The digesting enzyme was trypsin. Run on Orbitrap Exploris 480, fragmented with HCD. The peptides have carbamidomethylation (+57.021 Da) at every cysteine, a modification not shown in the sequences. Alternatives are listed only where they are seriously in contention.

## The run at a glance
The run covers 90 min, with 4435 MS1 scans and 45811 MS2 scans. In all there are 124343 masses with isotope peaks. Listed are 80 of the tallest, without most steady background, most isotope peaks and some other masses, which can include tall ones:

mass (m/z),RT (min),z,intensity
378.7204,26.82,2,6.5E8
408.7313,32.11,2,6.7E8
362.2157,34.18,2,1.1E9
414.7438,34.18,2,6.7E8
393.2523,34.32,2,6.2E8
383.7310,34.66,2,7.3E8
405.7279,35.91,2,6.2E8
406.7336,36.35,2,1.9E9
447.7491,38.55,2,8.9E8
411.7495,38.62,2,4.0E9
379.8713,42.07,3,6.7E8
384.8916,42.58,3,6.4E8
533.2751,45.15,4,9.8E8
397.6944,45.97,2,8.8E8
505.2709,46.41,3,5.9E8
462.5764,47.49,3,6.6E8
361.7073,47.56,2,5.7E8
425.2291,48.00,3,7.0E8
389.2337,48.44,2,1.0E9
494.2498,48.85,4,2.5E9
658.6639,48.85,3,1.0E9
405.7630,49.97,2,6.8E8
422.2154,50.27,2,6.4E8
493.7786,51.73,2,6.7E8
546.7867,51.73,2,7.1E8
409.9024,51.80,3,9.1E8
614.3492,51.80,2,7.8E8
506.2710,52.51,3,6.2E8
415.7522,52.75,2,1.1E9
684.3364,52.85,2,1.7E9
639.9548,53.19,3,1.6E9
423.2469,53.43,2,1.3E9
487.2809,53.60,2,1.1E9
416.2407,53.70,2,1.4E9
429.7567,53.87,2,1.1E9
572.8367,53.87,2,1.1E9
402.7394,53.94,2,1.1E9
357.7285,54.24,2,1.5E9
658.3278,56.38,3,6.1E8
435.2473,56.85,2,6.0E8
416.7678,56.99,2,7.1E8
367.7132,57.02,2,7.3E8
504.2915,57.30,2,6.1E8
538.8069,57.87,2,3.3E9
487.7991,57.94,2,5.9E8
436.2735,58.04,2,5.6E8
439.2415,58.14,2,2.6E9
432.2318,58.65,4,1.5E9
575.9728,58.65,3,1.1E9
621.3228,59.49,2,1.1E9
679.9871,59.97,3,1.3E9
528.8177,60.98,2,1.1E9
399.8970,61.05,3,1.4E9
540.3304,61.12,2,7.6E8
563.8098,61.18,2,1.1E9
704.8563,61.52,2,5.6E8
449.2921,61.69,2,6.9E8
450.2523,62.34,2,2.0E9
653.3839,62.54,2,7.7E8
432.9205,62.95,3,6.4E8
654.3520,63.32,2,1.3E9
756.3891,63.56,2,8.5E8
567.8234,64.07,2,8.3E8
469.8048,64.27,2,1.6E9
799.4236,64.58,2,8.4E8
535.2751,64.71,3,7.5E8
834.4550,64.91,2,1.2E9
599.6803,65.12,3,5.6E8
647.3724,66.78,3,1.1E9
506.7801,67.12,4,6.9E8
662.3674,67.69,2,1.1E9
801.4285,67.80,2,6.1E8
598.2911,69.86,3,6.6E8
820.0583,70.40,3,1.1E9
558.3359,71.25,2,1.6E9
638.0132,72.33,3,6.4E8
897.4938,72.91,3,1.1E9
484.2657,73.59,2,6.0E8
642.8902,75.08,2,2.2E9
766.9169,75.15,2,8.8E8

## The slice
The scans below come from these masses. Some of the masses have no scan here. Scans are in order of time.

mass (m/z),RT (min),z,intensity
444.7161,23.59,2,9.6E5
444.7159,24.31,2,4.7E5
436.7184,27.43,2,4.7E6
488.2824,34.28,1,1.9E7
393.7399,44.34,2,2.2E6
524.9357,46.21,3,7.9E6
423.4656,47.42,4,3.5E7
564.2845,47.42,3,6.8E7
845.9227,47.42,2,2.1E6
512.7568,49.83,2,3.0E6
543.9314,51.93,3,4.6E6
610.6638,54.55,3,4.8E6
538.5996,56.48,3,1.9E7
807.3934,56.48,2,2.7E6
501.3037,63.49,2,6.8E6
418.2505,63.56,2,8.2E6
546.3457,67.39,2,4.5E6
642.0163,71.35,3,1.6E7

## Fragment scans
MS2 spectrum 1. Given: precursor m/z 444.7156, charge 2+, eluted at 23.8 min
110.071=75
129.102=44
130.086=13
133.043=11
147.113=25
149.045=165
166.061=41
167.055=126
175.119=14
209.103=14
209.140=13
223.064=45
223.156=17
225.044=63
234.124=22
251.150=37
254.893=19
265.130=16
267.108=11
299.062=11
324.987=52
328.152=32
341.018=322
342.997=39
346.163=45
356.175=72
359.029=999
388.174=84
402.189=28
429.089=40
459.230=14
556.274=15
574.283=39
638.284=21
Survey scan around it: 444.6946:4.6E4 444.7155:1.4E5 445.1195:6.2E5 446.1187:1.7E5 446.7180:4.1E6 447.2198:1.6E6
Best hit: IHENTM(ox)K - 90%
Annotated peaks: [(388.174, "y6++"), (110.071, "Imm-H"), (356.175, "y6-CH4SO++"), (129.102, "y1-H2O"), (574.283, "y5-CH4SO"), (251.150, "b2"), (147.113, "y1"), (638.284, "y5"), (223.156, "a2"), (130.086, "y1-NH3")]

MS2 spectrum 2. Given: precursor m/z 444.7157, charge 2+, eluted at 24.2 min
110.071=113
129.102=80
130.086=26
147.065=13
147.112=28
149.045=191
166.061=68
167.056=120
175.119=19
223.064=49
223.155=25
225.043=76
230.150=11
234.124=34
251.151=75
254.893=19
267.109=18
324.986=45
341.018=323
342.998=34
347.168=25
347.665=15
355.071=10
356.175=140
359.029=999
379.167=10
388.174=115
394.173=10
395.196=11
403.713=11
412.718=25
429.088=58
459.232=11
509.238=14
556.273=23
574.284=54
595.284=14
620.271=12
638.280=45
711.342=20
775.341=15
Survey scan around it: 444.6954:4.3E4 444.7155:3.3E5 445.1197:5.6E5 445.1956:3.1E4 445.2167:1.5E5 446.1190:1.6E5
The same precursor as scan 1 and at about the same time. Shared peaks include that scan's b2, y1, y5 and y6++.
Best hit: IHENTM(ox)K - 99%
Annotated peaks: [(356.175, "y6-CH4SO++"), (388.174, "y6++"), (110.071, "Imm-H"), (129.102, "y1-H2O"), (251.151, "b2"), (574.284, "y5-CH4SO"), (638.280, "y5"), (147.112, "y1"), (130.086, "y1-NH3"), (412.718, "p-CH4SO++"), (223.155, "a2"), (711.342, "y6-CH4SO"), (775.341, "y6"), (509.238, "y4"), (595.284, "b5"), (620.271, "y5-H2O"), (395.196, "y3"), (230.150, "y2-CH4SO"), (379.167, "y6-H2O++")]

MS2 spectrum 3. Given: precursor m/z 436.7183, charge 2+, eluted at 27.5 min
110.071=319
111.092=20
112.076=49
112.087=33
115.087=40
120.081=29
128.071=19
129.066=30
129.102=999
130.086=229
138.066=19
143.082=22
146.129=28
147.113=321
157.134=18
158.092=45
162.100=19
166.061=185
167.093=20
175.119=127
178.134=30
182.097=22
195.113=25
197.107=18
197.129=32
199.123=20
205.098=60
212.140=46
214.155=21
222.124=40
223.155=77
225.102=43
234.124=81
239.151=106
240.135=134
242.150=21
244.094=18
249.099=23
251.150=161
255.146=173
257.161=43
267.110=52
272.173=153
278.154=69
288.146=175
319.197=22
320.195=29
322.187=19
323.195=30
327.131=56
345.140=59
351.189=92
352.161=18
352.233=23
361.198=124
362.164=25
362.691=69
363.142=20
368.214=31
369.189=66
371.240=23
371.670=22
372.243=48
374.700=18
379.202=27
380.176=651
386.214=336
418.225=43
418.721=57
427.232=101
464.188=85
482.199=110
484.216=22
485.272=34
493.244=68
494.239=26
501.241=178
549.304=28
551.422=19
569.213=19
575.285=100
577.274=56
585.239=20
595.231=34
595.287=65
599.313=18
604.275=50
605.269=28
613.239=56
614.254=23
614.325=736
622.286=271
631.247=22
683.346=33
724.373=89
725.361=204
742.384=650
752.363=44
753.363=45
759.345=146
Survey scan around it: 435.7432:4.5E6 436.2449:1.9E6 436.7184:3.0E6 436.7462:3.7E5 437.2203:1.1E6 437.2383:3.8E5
Relative to scan 1, this peptide measures about 15.99 Da lighter. The peaks in common include that scan's b2 and y1. Shifted by that mass, divided by the ion's charge: scan 1's y5 to 622.286, y6++ to 380.176.
Best hit: IHENTMK - 99%
Annotated peaks: [(129.102, "y1-H2O"), (380.176, "y6++"), (147.113, "y1"), (110.071, "Imm-H"), (622.286, "y5"), (130.086, "y1-NH3"), (251.150, "b2"), (759.345, "y6"), (482.199, "int. HENT"), (223.155, "a2"), (278.154, "y2"), (493.244, "y4"), (595.287, "b5"), (345.140, "int. ENT"), (577.274, "b5-H2O"), (327.131, "int. ENT-H2O"), (604.275, "y5-H2O"), (379.202, "y3"), (494.239, "b4")]

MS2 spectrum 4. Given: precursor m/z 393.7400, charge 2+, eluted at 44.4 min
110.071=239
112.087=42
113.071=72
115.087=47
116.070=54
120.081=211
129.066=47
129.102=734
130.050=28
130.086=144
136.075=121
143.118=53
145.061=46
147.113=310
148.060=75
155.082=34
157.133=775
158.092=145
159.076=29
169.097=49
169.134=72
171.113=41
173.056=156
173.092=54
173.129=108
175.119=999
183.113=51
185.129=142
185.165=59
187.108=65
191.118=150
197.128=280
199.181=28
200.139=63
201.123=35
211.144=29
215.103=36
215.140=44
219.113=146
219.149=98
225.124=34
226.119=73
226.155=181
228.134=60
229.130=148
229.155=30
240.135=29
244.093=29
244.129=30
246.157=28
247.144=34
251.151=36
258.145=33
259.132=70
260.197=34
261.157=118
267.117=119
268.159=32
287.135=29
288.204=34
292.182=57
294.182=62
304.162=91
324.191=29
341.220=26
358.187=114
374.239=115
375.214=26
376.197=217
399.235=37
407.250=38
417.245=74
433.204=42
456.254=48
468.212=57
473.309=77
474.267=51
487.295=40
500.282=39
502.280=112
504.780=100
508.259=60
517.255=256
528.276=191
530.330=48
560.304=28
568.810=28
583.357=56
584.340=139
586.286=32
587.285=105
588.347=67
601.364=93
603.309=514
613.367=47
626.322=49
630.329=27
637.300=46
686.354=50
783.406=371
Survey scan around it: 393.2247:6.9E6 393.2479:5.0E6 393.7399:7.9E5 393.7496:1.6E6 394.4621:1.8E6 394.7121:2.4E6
Best hit: no confident match

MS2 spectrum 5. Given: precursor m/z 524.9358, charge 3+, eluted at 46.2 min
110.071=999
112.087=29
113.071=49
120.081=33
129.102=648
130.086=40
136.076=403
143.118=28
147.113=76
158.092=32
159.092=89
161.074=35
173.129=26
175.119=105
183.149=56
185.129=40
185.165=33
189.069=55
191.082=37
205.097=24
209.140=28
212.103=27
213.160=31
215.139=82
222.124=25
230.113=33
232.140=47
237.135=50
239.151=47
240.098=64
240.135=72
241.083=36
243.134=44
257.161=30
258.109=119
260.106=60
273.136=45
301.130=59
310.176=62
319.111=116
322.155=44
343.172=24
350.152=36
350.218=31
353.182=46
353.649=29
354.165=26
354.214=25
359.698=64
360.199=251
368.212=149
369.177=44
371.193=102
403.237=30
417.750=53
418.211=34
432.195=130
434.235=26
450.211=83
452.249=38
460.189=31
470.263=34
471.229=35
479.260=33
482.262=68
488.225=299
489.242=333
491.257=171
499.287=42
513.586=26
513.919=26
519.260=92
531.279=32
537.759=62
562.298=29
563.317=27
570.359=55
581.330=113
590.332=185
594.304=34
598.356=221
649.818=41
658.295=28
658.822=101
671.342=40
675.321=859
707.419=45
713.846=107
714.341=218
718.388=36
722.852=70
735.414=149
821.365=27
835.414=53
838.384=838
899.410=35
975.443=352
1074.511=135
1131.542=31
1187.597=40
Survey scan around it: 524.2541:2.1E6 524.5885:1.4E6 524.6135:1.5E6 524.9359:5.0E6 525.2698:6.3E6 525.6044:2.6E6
Best hit: unknown

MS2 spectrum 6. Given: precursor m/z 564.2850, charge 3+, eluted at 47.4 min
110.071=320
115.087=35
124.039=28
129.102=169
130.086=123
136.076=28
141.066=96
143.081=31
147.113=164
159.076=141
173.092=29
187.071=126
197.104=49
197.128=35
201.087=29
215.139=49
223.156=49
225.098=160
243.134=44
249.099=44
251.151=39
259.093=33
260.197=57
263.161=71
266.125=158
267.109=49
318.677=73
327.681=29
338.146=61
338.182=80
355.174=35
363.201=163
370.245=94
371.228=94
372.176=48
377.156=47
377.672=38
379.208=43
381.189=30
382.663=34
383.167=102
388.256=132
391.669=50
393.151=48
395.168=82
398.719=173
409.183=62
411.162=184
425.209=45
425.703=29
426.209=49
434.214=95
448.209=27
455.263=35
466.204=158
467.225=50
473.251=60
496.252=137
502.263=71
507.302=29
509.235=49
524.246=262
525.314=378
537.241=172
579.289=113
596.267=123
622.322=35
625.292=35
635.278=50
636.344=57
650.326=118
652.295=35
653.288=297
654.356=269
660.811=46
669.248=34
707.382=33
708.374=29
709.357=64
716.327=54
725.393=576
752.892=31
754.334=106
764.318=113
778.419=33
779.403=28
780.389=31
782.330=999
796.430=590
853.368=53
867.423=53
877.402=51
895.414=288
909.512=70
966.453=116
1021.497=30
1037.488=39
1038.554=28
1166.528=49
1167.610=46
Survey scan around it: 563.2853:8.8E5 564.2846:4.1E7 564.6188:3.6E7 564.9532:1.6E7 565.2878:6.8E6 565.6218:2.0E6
Best hit: GESHIEEIAAEHQLK - 99%
Annotated peaks: [(782.330, "b7"), (796.430, "y7"), (725.393, "y6"), (525.314, "y4"), (110.071, "Imm-H"), (653.288, "b6"), (895.414, "b8"), (654.356, "y5"), (524.246, "b5"), (411.162, "b4"), (398.719, "y7++"), (129.102, "y1-H2O"), (147.113, "y1"), (363.201, "y6++"), (225.098, "int. SH"), (266.125, "int. HQ"), (466.204, "int. AEHQ"), (159.076, "a2"), (496.252, "a5"), (388.256, "y3"), (187.071, "b2"), (130.086, "y1-NH3"), (966.453, "b9"), (764.318, "b7-H2O"), (754.334, "a7"), (383.167, "a4"), (371.228, "y3-NH3"), (370.245, "y3-H2O"), (395.168, "int. EHQ"), (338.182, "int. SHI"), (318.677, "y5-H2O++"), (502.263, "y13+++"), (263.161, "y4++"), (909.512, "y8"), (409.183, "int. AAEH"), (338.146, "int. AEH"), (473.251, "y12+++"), (260.197, "y2"), (636.344, "y5-H2O"), (716.327, "b13++"), (867.423, "a8"), (877.402, "b8-H2O"), (467.225, "int. ESHI"), (635.278, "b6-H2O"), (391.669, "b7++"), (223.156, "int. HI-CO"), (509.235, "int. HIEE"), (215.139, "int. IE-CO"), (197.104, "int. SH-CO"), (267.109, "int. EH"), (1166.528, "b11"), (372.176, "int. IEE"), (393.151, "b4-H2O"), (377.156, "int. EHQ-H2O"), (1167.610, "y10"), (243.134, "int. IE"), (249.099, "int. EH-H2O"), (379.208, "int. HQL"), (1037.488, "b10"), (251.151, "int. HI"), (455.263, "y8++"), (625.292, "a6"), (652.295, "b12++"), (115.087, "int. AA-CO"), (382.663, "b7-H2O++"), (259.093, "int. EE"), (707.382, "y6-H2O"), (778.419, "y7-H2O"), (143.081, "int. AA"), (752.892, "y13++"), (201.087, "int. AE"), (173.092, "int. AE-CO"), (708.374, "y6-NH3"), (327.681, "y5++"), (507.302, "y4-H2O"), (779.403, "y7-NH3"), (1038.554, "y9"), (448.209, "b8++")]

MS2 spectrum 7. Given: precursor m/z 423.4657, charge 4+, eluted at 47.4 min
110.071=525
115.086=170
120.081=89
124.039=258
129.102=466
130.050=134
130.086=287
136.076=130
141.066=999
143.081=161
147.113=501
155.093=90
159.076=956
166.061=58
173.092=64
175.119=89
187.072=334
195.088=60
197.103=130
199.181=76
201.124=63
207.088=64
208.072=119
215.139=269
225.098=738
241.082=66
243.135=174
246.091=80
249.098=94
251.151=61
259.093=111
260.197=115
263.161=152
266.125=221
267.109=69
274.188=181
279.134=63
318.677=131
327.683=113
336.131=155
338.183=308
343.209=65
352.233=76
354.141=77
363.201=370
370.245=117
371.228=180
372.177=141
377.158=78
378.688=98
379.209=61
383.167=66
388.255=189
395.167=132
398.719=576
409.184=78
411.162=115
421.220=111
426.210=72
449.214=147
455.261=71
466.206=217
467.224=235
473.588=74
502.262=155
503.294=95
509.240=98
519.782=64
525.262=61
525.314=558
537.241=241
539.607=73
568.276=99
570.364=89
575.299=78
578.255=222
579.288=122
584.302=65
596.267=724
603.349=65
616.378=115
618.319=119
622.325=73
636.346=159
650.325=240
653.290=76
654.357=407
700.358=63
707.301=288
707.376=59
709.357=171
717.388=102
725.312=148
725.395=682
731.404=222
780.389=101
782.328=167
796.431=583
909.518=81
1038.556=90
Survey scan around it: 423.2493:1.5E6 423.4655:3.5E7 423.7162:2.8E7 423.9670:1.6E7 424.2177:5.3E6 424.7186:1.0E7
Same neutral mass as scan 6, at another charge and at about the same time. Recurring here: that scan's y6, y6++, y7, y7++, y8, y8++, y9 and y13+++.
Best hit: GESHIEEIAAEHQLK - 99%
Annotated peaks: [(159.076, "a2"), (225.098, "int. SH"), (725.395, "y6"), (796.431, "y7"), (398.719, "y7++"), (525.314, "y4"), (110.071, "Imm-H"), (147.113, "y1"), (129.102, "y1-H2O"), (654.357, "y5"), (363.201, "y6++"), (187.072, "b2"), (338.183, "int. SHI"), (130.086, "y1-NH3"), (215.139, "int. IE-CO"), (467.224, "int. ESHI"), (266.125, "int. HQ"), (466.206, "int. AEHQ"), (388.255, "y3"), (371.228, "y3-NH3"), (243.135, "int. IE"), (115.086, "int. AA-CO"), (782.328, "b7"), (143.081, "int. AA"), (636.346, "y5-H2O"), (336.131, "int. ESH-H2O"), (502.262, "y13+++"), (263.161, "y4++"), (372.177, "int. IEE"), (395.167, "int. EHQ"), (318.677, "y5-H2O++"), (197.103, "int. SH-CO"), (370.245, "y3-H2O"), (411.162, "b4"), (260.197, "y2"), (327.683, "y5++"), (259.093, "int. EE"), (249.098, "int. EH-H2O"), (1038.556, "y9"), (909.518, "y8"), (409.184, "int. AAEH"), (575.299, "y10-H2O++"), (377.158, "int. EHQ-H2O"), (354.141, "int. ESH"), (653.290, "b6"), (455.261, "y8++"), (267.109, "int. EH"), (383.167, "a4"), (241.082, "int. EE-H2O"), (584.302, "y10++"), (207.088, "int. SH-H2O"), (519.782, "y9++"), (379.209, "int. HQL"), (251.151, "int. HI")]

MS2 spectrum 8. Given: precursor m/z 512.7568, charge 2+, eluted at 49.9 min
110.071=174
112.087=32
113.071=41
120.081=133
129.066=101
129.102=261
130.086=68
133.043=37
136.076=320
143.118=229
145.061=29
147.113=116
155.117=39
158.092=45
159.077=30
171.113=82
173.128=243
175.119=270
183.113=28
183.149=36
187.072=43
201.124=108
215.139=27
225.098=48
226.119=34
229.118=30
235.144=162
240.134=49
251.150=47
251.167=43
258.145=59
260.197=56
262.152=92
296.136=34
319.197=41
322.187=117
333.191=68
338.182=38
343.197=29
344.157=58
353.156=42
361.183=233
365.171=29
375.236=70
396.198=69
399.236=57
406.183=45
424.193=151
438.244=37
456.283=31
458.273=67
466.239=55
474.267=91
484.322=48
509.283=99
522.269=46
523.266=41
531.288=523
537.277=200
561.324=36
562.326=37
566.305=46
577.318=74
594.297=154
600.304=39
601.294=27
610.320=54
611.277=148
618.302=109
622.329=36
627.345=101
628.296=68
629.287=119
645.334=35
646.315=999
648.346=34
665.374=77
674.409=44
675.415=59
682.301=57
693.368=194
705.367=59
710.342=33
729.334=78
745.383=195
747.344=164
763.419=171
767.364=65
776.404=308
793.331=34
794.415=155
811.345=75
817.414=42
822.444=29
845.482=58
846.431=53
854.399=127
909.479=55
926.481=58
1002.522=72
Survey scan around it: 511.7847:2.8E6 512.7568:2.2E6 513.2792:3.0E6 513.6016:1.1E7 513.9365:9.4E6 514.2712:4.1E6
Best hit: GLSGVSSDFR - 85%
Annotated peaks: [(175.119, "y1"), (143.118, "a2"), (611.277, "y5"), (120.081, "Imm-F"), (854.399, "y8"), (322.187, "y2"), (171.113, "b2"), (767.364, "y7"), (258.145, "b3"), (240.134, "b3-H2O"), (158.092, "y1-NH3"), (710.342, "y6"), (112.087, "Imm-R-NH3")]

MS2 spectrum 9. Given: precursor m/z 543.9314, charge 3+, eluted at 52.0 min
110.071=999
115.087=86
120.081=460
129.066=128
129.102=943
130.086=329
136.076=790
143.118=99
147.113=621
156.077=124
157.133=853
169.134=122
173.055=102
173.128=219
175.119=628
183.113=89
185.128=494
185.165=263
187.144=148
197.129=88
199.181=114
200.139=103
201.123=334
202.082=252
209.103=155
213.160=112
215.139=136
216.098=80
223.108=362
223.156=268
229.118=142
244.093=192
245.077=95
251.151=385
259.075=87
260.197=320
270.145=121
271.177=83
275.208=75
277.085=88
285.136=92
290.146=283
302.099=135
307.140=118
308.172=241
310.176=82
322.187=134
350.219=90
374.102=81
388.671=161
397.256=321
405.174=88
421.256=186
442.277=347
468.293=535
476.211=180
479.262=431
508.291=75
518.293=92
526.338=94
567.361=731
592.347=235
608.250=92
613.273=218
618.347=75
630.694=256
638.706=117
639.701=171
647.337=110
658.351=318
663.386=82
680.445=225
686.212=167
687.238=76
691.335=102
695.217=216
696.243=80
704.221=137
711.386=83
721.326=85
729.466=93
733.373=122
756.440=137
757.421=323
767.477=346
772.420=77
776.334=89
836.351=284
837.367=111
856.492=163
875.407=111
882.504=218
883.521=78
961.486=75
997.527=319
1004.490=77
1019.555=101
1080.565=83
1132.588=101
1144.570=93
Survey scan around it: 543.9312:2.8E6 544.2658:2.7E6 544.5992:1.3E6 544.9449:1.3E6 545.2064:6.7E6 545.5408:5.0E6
Best hit: IAGDEM(ox)DDSIVAHIK - 99%
Annotated peaks: [(110.071, "Imm-H"), (129.102, "y1-H2O"), (157.133, "a2"), (567.361, "y5"), (147.113, "y1"), (468.293, "y4"), (185.128, "b2"), (767.477, "y7"), (130.086, "y1-NH3"), (397.256, "y3"), (260.197, "y2"), (997.527, "y9"), (308.172, "int. VAH"), (680.445, "y6"), (882.504, "y8"), (244.093, "int. AGD"), (421.256, "int. IVAH"), (302.099, "int. GDE"), (322.187, "int. AHI"), (1144.570, "y10"), (1080.565, "y10-CH4SO")]

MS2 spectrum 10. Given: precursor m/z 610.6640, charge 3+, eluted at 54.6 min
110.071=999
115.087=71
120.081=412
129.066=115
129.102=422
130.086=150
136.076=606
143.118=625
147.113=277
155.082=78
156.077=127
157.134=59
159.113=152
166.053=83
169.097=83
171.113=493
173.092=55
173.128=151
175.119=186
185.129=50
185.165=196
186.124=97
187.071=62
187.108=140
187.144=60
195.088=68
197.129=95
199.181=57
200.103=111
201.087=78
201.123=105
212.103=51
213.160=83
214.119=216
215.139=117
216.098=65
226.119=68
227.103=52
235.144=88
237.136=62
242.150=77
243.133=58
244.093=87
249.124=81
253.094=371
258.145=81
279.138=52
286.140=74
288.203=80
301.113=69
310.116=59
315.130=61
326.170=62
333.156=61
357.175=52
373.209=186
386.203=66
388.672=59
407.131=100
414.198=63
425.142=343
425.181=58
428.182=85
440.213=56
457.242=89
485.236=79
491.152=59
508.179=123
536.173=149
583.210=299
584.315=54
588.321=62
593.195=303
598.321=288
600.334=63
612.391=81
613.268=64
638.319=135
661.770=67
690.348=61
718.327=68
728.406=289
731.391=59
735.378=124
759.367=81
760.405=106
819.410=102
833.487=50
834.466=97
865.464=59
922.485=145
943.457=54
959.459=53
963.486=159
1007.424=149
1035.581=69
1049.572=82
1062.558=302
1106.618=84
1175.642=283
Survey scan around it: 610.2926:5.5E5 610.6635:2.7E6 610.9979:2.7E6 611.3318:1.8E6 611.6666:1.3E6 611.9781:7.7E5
Best hit: VAAGADGIIVEVHPQPEK - 99%
Annotated peaks: [(110.071, "Imm-H"), (143.118, "a2"), (171.113, "b2"), (129.102, "y1-H2O"), (1062.558, "y9"), (598.321, "y5"), (1175.642, "y10"), (147.113, "y1"), (373.209, "y3"), (963.486, "y8"), (130.086, "y1-NH3"), (187.108, "y3++"), (735.378, "y6"), (200.103, "int. AAG"), (457.242, "a6"), (244.093, "int. GAD"), (258.145, "y2-H2O"), (485.236, "b6"), (242.150, "b3"), (286.140, "int. DGI"), (301.113, "int. GADG"), (588.321, "y10++"), (315.130, "int. AGAD"), (357.175, "int. ADGI")]

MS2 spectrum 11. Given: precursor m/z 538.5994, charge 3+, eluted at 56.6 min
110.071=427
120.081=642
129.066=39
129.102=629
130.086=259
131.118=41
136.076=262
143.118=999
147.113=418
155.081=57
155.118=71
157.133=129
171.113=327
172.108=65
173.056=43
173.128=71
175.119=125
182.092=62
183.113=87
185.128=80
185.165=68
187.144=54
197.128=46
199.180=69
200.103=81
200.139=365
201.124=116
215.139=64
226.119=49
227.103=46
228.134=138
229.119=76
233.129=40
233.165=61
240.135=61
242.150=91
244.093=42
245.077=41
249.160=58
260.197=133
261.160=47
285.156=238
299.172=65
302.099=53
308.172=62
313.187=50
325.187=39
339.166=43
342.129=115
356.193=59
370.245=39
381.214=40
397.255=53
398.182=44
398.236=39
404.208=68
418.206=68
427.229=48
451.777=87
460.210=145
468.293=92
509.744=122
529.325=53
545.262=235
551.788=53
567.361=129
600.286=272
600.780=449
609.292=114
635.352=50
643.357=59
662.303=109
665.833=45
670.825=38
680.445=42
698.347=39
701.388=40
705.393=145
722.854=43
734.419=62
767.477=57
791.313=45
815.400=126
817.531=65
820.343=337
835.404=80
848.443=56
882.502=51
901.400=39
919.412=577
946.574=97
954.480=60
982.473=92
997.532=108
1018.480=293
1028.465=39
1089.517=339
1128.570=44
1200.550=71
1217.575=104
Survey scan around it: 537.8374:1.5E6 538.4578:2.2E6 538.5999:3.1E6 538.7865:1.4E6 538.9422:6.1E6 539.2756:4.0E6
Compared with scan 9, this peptide measures about 16.00 Da lighter. Recurring here: scan 9's y2, y3, y4, y5, y6, y7, y8 and y9. Moved by the same mass: scan 9's y10 to 1128.570.
Best hit: IAGDEMDDSIVAHIK - 99%
Annotated peaks: [(129.102, "y1-H2O"), (110.071, "Imm-H"), (147.113, "y1"), (130.086, "y1-NH3"), (260.197, "y2"), (567.361, "y5"), (157.133, "a2"), (997.532, "y9"), (468.293, "y4"), (242.150, "b3"), (185.128, "b2"), (767.477, "y7"), (397.255, "y3"), (882.502, "y8"), (1128.570, "y10"), (339.166, "b4-H2O"), (680.445, "y6")]
Looks chimeric with: VDRPETHFPEDFDPYHPQVYAK, 5+, precursor 538.26. Ions: y3 381.214, b6 698.347, y6 705.393, b7 835.404, b8 982.473

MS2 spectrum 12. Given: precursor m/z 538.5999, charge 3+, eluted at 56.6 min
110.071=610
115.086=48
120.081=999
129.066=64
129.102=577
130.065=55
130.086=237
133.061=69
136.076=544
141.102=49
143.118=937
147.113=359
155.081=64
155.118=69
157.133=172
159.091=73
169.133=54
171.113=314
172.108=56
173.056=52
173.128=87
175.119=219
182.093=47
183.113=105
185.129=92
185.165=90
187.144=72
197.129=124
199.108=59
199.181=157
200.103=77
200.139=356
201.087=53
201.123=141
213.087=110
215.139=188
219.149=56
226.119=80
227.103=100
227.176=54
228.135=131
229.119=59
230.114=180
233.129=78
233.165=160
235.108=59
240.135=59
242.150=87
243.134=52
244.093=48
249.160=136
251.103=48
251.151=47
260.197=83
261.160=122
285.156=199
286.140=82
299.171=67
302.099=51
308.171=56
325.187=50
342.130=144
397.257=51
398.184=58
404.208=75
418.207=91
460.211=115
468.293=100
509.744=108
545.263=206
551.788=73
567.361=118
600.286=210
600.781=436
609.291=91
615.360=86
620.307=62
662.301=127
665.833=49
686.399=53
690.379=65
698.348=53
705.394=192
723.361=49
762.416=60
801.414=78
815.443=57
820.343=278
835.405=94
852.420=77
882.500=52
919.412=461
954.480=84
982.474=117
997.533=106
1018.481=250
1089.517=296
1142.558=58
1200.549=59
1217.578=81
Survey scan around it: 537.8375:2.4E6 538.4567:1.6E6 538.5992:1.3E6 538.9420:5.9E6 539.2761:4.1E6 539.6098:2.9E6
Same precursor as scan 11 and at about the same time. Recurring here: scan 11's b3, y1, y2, y3, y4, y5, y8 and y9.
Best hit: IAGDEMDDSIVAHIK - 90%
Annotated peaks: [(110.071, "Imm-H"), (129.102, "y1-H2O"), (147.113, "y1"), (130.086, "y1-NH3"), (157.133, "a2"), (567.361, "y5"), (997.533, "y9"), (468.293, "y4"), (185.129, "b2"), (242.150, "b3"), (260.197, "y2"), (620.307, "y11-H2O++"), (882.500, "y8"), (397.257, "y3")]
Looks chimeric with: VDRPETHFPEDFDPYHPQVYAK, 5+, precursor 538.26. Ions: b6 698.348, y6 705.394, b7 835.405, b8 982.474

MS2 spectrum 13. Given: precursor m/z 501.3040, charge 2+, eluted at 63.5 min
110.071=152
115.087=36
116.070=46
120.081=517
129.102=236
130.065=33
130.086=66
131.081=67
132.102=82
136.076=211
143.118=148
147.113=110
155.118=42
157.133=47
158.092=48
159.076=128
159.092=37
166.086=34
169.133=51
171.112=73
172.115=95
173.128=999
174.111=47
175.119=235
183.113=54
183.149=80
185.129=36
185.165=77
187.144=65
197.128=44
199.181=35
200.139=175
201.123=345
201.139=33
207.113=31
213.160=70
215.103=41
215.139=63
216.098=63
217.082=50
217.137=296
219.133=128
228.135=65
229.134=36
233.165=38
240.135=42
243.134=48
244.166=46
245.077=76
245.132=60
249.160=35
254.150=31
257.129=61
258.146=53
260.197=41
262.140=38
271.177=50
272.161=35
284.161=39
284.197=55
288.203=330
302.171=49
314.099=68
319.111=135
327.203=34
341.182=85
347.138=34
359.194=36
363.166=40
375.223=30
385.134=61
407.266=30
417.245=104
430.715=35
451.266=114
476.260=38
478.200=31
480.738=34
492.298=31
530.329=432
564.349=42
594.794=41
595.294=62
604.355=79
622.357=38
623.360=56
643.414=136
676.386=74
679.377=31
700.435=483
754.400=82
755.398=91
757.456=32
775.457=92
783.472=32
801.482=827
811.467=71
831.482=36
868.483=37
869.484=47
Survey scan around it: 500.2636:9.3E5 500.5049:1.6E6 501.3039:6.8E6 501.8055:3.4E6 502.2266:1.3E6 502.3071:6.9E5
Best hit: SLTGILEIR - 99%
Annotated peaks: [(173.128, "a2"), (801.482, "y7"), (700.435, "y6"), (530.329, "y4"), (201.123, "b2"), (288.203, "y2"), (175.119, "y1"), (143.118, "int. GI-CO"), (643.414, "y5"), (159.076, "int. TG"), (417.245, "y3"), (341.182, "b4-H2O"), (171.112, "int. GI"), (131.081, "int. TG-CO"), (187.144, "int. LT-CO"), (215.139, "int. LT"), (284.197, "int. GIL"), (183.113, "b2-H2O"), (271.177, "y2-NH3"), (302.171, "b3"), (158.092, "y1-NH3"), (243.134, "int. LE"), (197.128, "int. LT-H2O"), (284.161, "b3-H2O"), (359.194, "b4"), (272.161, "int. LTG"), (783.472, "y7-H2O"), (254.150, "int. LTG-H2O"), (492.298, "p-H2O++")]

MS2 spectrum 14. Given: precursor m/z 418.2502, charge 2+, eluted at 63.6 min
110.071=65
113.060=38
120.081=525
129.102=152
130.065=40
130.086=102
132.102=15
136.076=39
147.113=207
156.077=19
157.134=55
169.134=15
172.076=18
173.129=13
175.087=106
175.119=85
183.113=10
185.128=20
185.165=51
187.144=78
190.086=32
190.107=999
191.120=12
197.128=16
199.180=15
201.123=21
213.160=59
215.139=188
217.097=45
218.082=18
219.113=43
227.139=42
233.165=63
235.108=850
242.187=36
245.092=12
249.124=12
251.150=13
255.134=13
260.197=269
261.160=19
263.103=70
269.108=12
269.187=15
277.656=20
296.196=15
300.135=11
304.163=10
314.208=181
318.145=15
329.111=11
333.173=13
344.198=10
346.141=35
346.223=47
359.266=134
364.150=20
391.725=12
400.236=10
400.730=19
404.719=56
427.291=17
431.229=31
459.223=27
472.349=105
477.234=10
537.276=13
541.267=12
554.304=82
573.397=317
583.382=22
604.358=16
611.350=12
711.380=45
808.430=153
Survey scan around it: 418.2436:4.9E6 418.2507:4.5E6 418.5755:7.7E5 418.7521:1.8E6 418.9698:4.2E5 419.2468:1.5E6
Best hit: DFTLVLK - 95%
Annotated peaks: [(235.108, "a2"), (120.081, "Imm-F"), (573.397, "y5"), (260.197, "y2"), (147.113, "y1"), (215.139, "int. TL"), (314.208, "int. TLV"), (129.102, "y1-H2O"), (359.266, "y3"), (472.349, "y4"), (130.086, "y1-NH3"), (187.144, "int. TL-CO"), (263.103, "b2"), (213.160, "int. LV"), (185.165, "int. LV-CO"), (242.187, "y2-H2O"), (346.141, "b3-H2O"), (459.223, "b4-H2O"), (364.150, "b3"), (427.291, "int. TLVL"), (197.128, "int. TL-H2O"), (296.196, "int. TLV-H2O"), (245.092, "b2-H2O"), (249.124, "int. FT"), (477.234, "b4")]

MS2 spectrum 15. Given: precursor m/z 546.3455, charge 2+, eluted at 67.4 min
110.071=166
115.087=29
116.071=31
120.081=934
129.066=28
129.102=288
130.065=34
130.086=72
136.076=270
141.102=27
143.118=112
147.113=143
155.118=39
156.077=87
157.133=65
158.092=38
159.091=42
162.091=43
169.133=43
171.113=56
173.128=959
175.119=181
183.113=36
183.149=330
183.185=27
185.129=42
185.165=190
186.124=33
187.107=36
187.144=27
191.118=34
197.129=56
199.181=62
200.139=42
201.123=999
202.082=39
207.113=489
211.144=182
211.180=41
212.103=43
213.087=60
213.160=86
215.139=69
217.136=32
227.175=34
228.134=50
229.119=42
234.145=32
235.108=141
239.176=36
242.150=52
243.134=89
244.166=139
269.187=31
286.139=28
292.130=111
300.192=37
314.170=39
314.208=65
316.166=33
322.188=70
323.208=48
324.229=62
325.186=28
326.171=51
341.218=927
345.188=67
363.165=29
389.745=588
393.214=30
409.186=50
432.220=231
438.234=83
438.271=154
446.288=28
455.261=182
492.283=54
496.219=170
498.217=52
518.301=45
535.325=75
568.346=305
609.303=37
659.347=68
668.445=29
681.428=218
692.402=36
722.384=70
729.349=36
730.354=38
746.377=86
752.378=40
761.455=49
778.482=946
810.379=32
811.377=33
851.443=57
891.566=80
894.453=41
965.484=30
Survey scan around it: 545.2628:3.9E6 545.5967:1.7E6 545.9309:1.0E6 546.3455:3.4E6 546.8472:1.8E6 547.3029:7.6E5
Best hit: SLLPILNPPK - 99%
Annotated peaks: [(201.123, "b2"), (173.128, "a2"), (778.482, "y7"), (341.218, "y3"), (389.745, "y7++"), (183.149, "int. LP-CO"), (568.346, "y5"), (129.102, "y1-H2O"), (681.428, "y6"), (211.144, "int. LP"), (455.261, "y4"), (438.271, "int. PILN"), (147.113, "y1"), (244.166, "y2"), (438.234, "y4-NH3"), (891.566, "y8"), (535.325, "int. PILNP"), (130.086, "y1-NH3"), (314.208, "b3"), (199.181, "int. LL-CO"), (324.229, "int. LLP"), (228.134, "int. LN"), (761.455, "y7-NH3"), (323.208, "y3-H2O"), (212.103, "int. NP"), (200.139, "int. LN-CO"), (183.113, "b2-H2O"), (227.175, "int. LL"), (446.288, "y8++"), (325.186, "int. LNP")]

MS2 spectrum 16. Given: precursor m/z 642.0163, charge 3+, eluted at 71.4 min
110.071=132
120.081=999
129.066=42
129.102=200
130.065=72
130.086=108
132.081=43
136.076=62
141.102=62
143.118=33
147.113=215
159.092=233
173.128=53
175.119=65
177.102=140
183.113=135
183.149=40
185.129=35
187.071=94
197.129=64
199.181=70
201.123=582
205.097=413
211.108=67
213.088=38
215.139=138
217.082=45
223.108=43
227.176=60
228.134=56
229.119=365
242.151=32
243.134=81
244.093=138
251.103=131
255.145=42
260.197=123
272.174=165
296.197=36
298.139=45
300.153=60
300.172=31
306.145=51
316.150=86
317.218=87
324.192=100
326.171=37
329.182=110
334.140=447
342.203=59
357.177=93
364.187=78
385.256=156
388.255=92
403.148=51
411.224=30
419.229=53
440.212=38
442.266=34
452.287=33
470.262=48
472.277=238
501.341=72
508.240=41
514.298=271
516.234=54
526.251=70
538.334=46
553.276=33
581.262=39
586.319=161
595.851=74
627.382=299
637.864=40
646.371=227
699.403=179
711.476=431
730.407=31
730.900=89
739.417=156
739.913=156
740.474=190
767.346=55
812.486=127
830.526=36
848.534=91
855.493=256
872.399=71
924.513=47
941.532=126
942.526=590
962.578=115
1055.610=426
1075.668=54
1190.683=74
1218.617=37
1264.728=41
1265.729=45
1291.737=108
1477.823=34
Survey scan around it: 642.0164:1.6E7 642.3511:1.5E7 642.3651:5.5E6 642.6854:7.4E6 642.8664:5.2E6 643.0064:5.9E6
Best hit: FGEIWTDLNHPILAGLK - 99%
Annotated peaks: [(120.081, "Imm-F"), (334.140, "b3"), (711.476, "y7"), (205.097, "b2"), (159.092, "Imm-W"), (646.371, "y12++"), (147.113, "y1"), (129.102, "y1-H2O"), (739.913, "y13++ 13C"), (739.417, "y13++"), (177.102, "a2"), (110.071, "Imm-H"), (260.197, "y2"), (962.578, "y9"), (1291.737, "y12"), (130.086, "y1-NH3"), (388.255, "y4"), (848.534, "y8"), (730.900, "y13-NH3++"), (317.218, "y3"), (1190.683, "y11"), (595.851, "y11++"), (501.341, "y5"), (300.153, "int. GEI"), (1075.668, "y10"), (306.145, "a3"), (538.334, "y10++"), (637.864, "y12-NH3++"), (1477.823, "y13"), (452.287, "int. PILAG"), (242.151, "int. LAG"), (730.407, "y13-H2O++")]

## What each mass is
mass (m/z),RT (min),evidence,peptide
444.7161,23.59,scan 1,IHENTM(ox)K
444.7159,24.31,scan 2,IHENTM(ox)K
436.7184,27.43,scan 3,IHENTMK
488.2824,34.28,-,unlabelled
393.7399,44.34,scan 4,unlabelled
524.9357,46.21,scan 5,unlabelled
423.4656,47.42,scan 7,GESHIEEIAAEHQLK
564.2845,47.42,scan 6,GESHIEEIAAEHQLK
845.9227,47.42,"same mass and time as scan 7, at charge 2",GESHIEEIAAEHQLK
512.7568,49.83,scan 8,GLSGVSSDFR
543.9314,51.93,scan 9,IAGDEM(ox)DDSIVAHIK
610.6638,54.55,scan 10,VAAGADGIIVEVHPQPEK
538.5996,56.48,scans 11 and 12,IAGDEMDDSIVAHIK
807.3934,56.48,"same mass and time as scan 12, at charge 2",IAGDEMDDSIVAHIK
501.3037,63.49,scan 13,SLTGILEIR
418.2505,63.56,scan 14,DFTLVLK
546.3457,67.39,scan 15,SLLPILNPPK
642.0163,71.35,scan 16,FGEIWTDLNHPILAGLK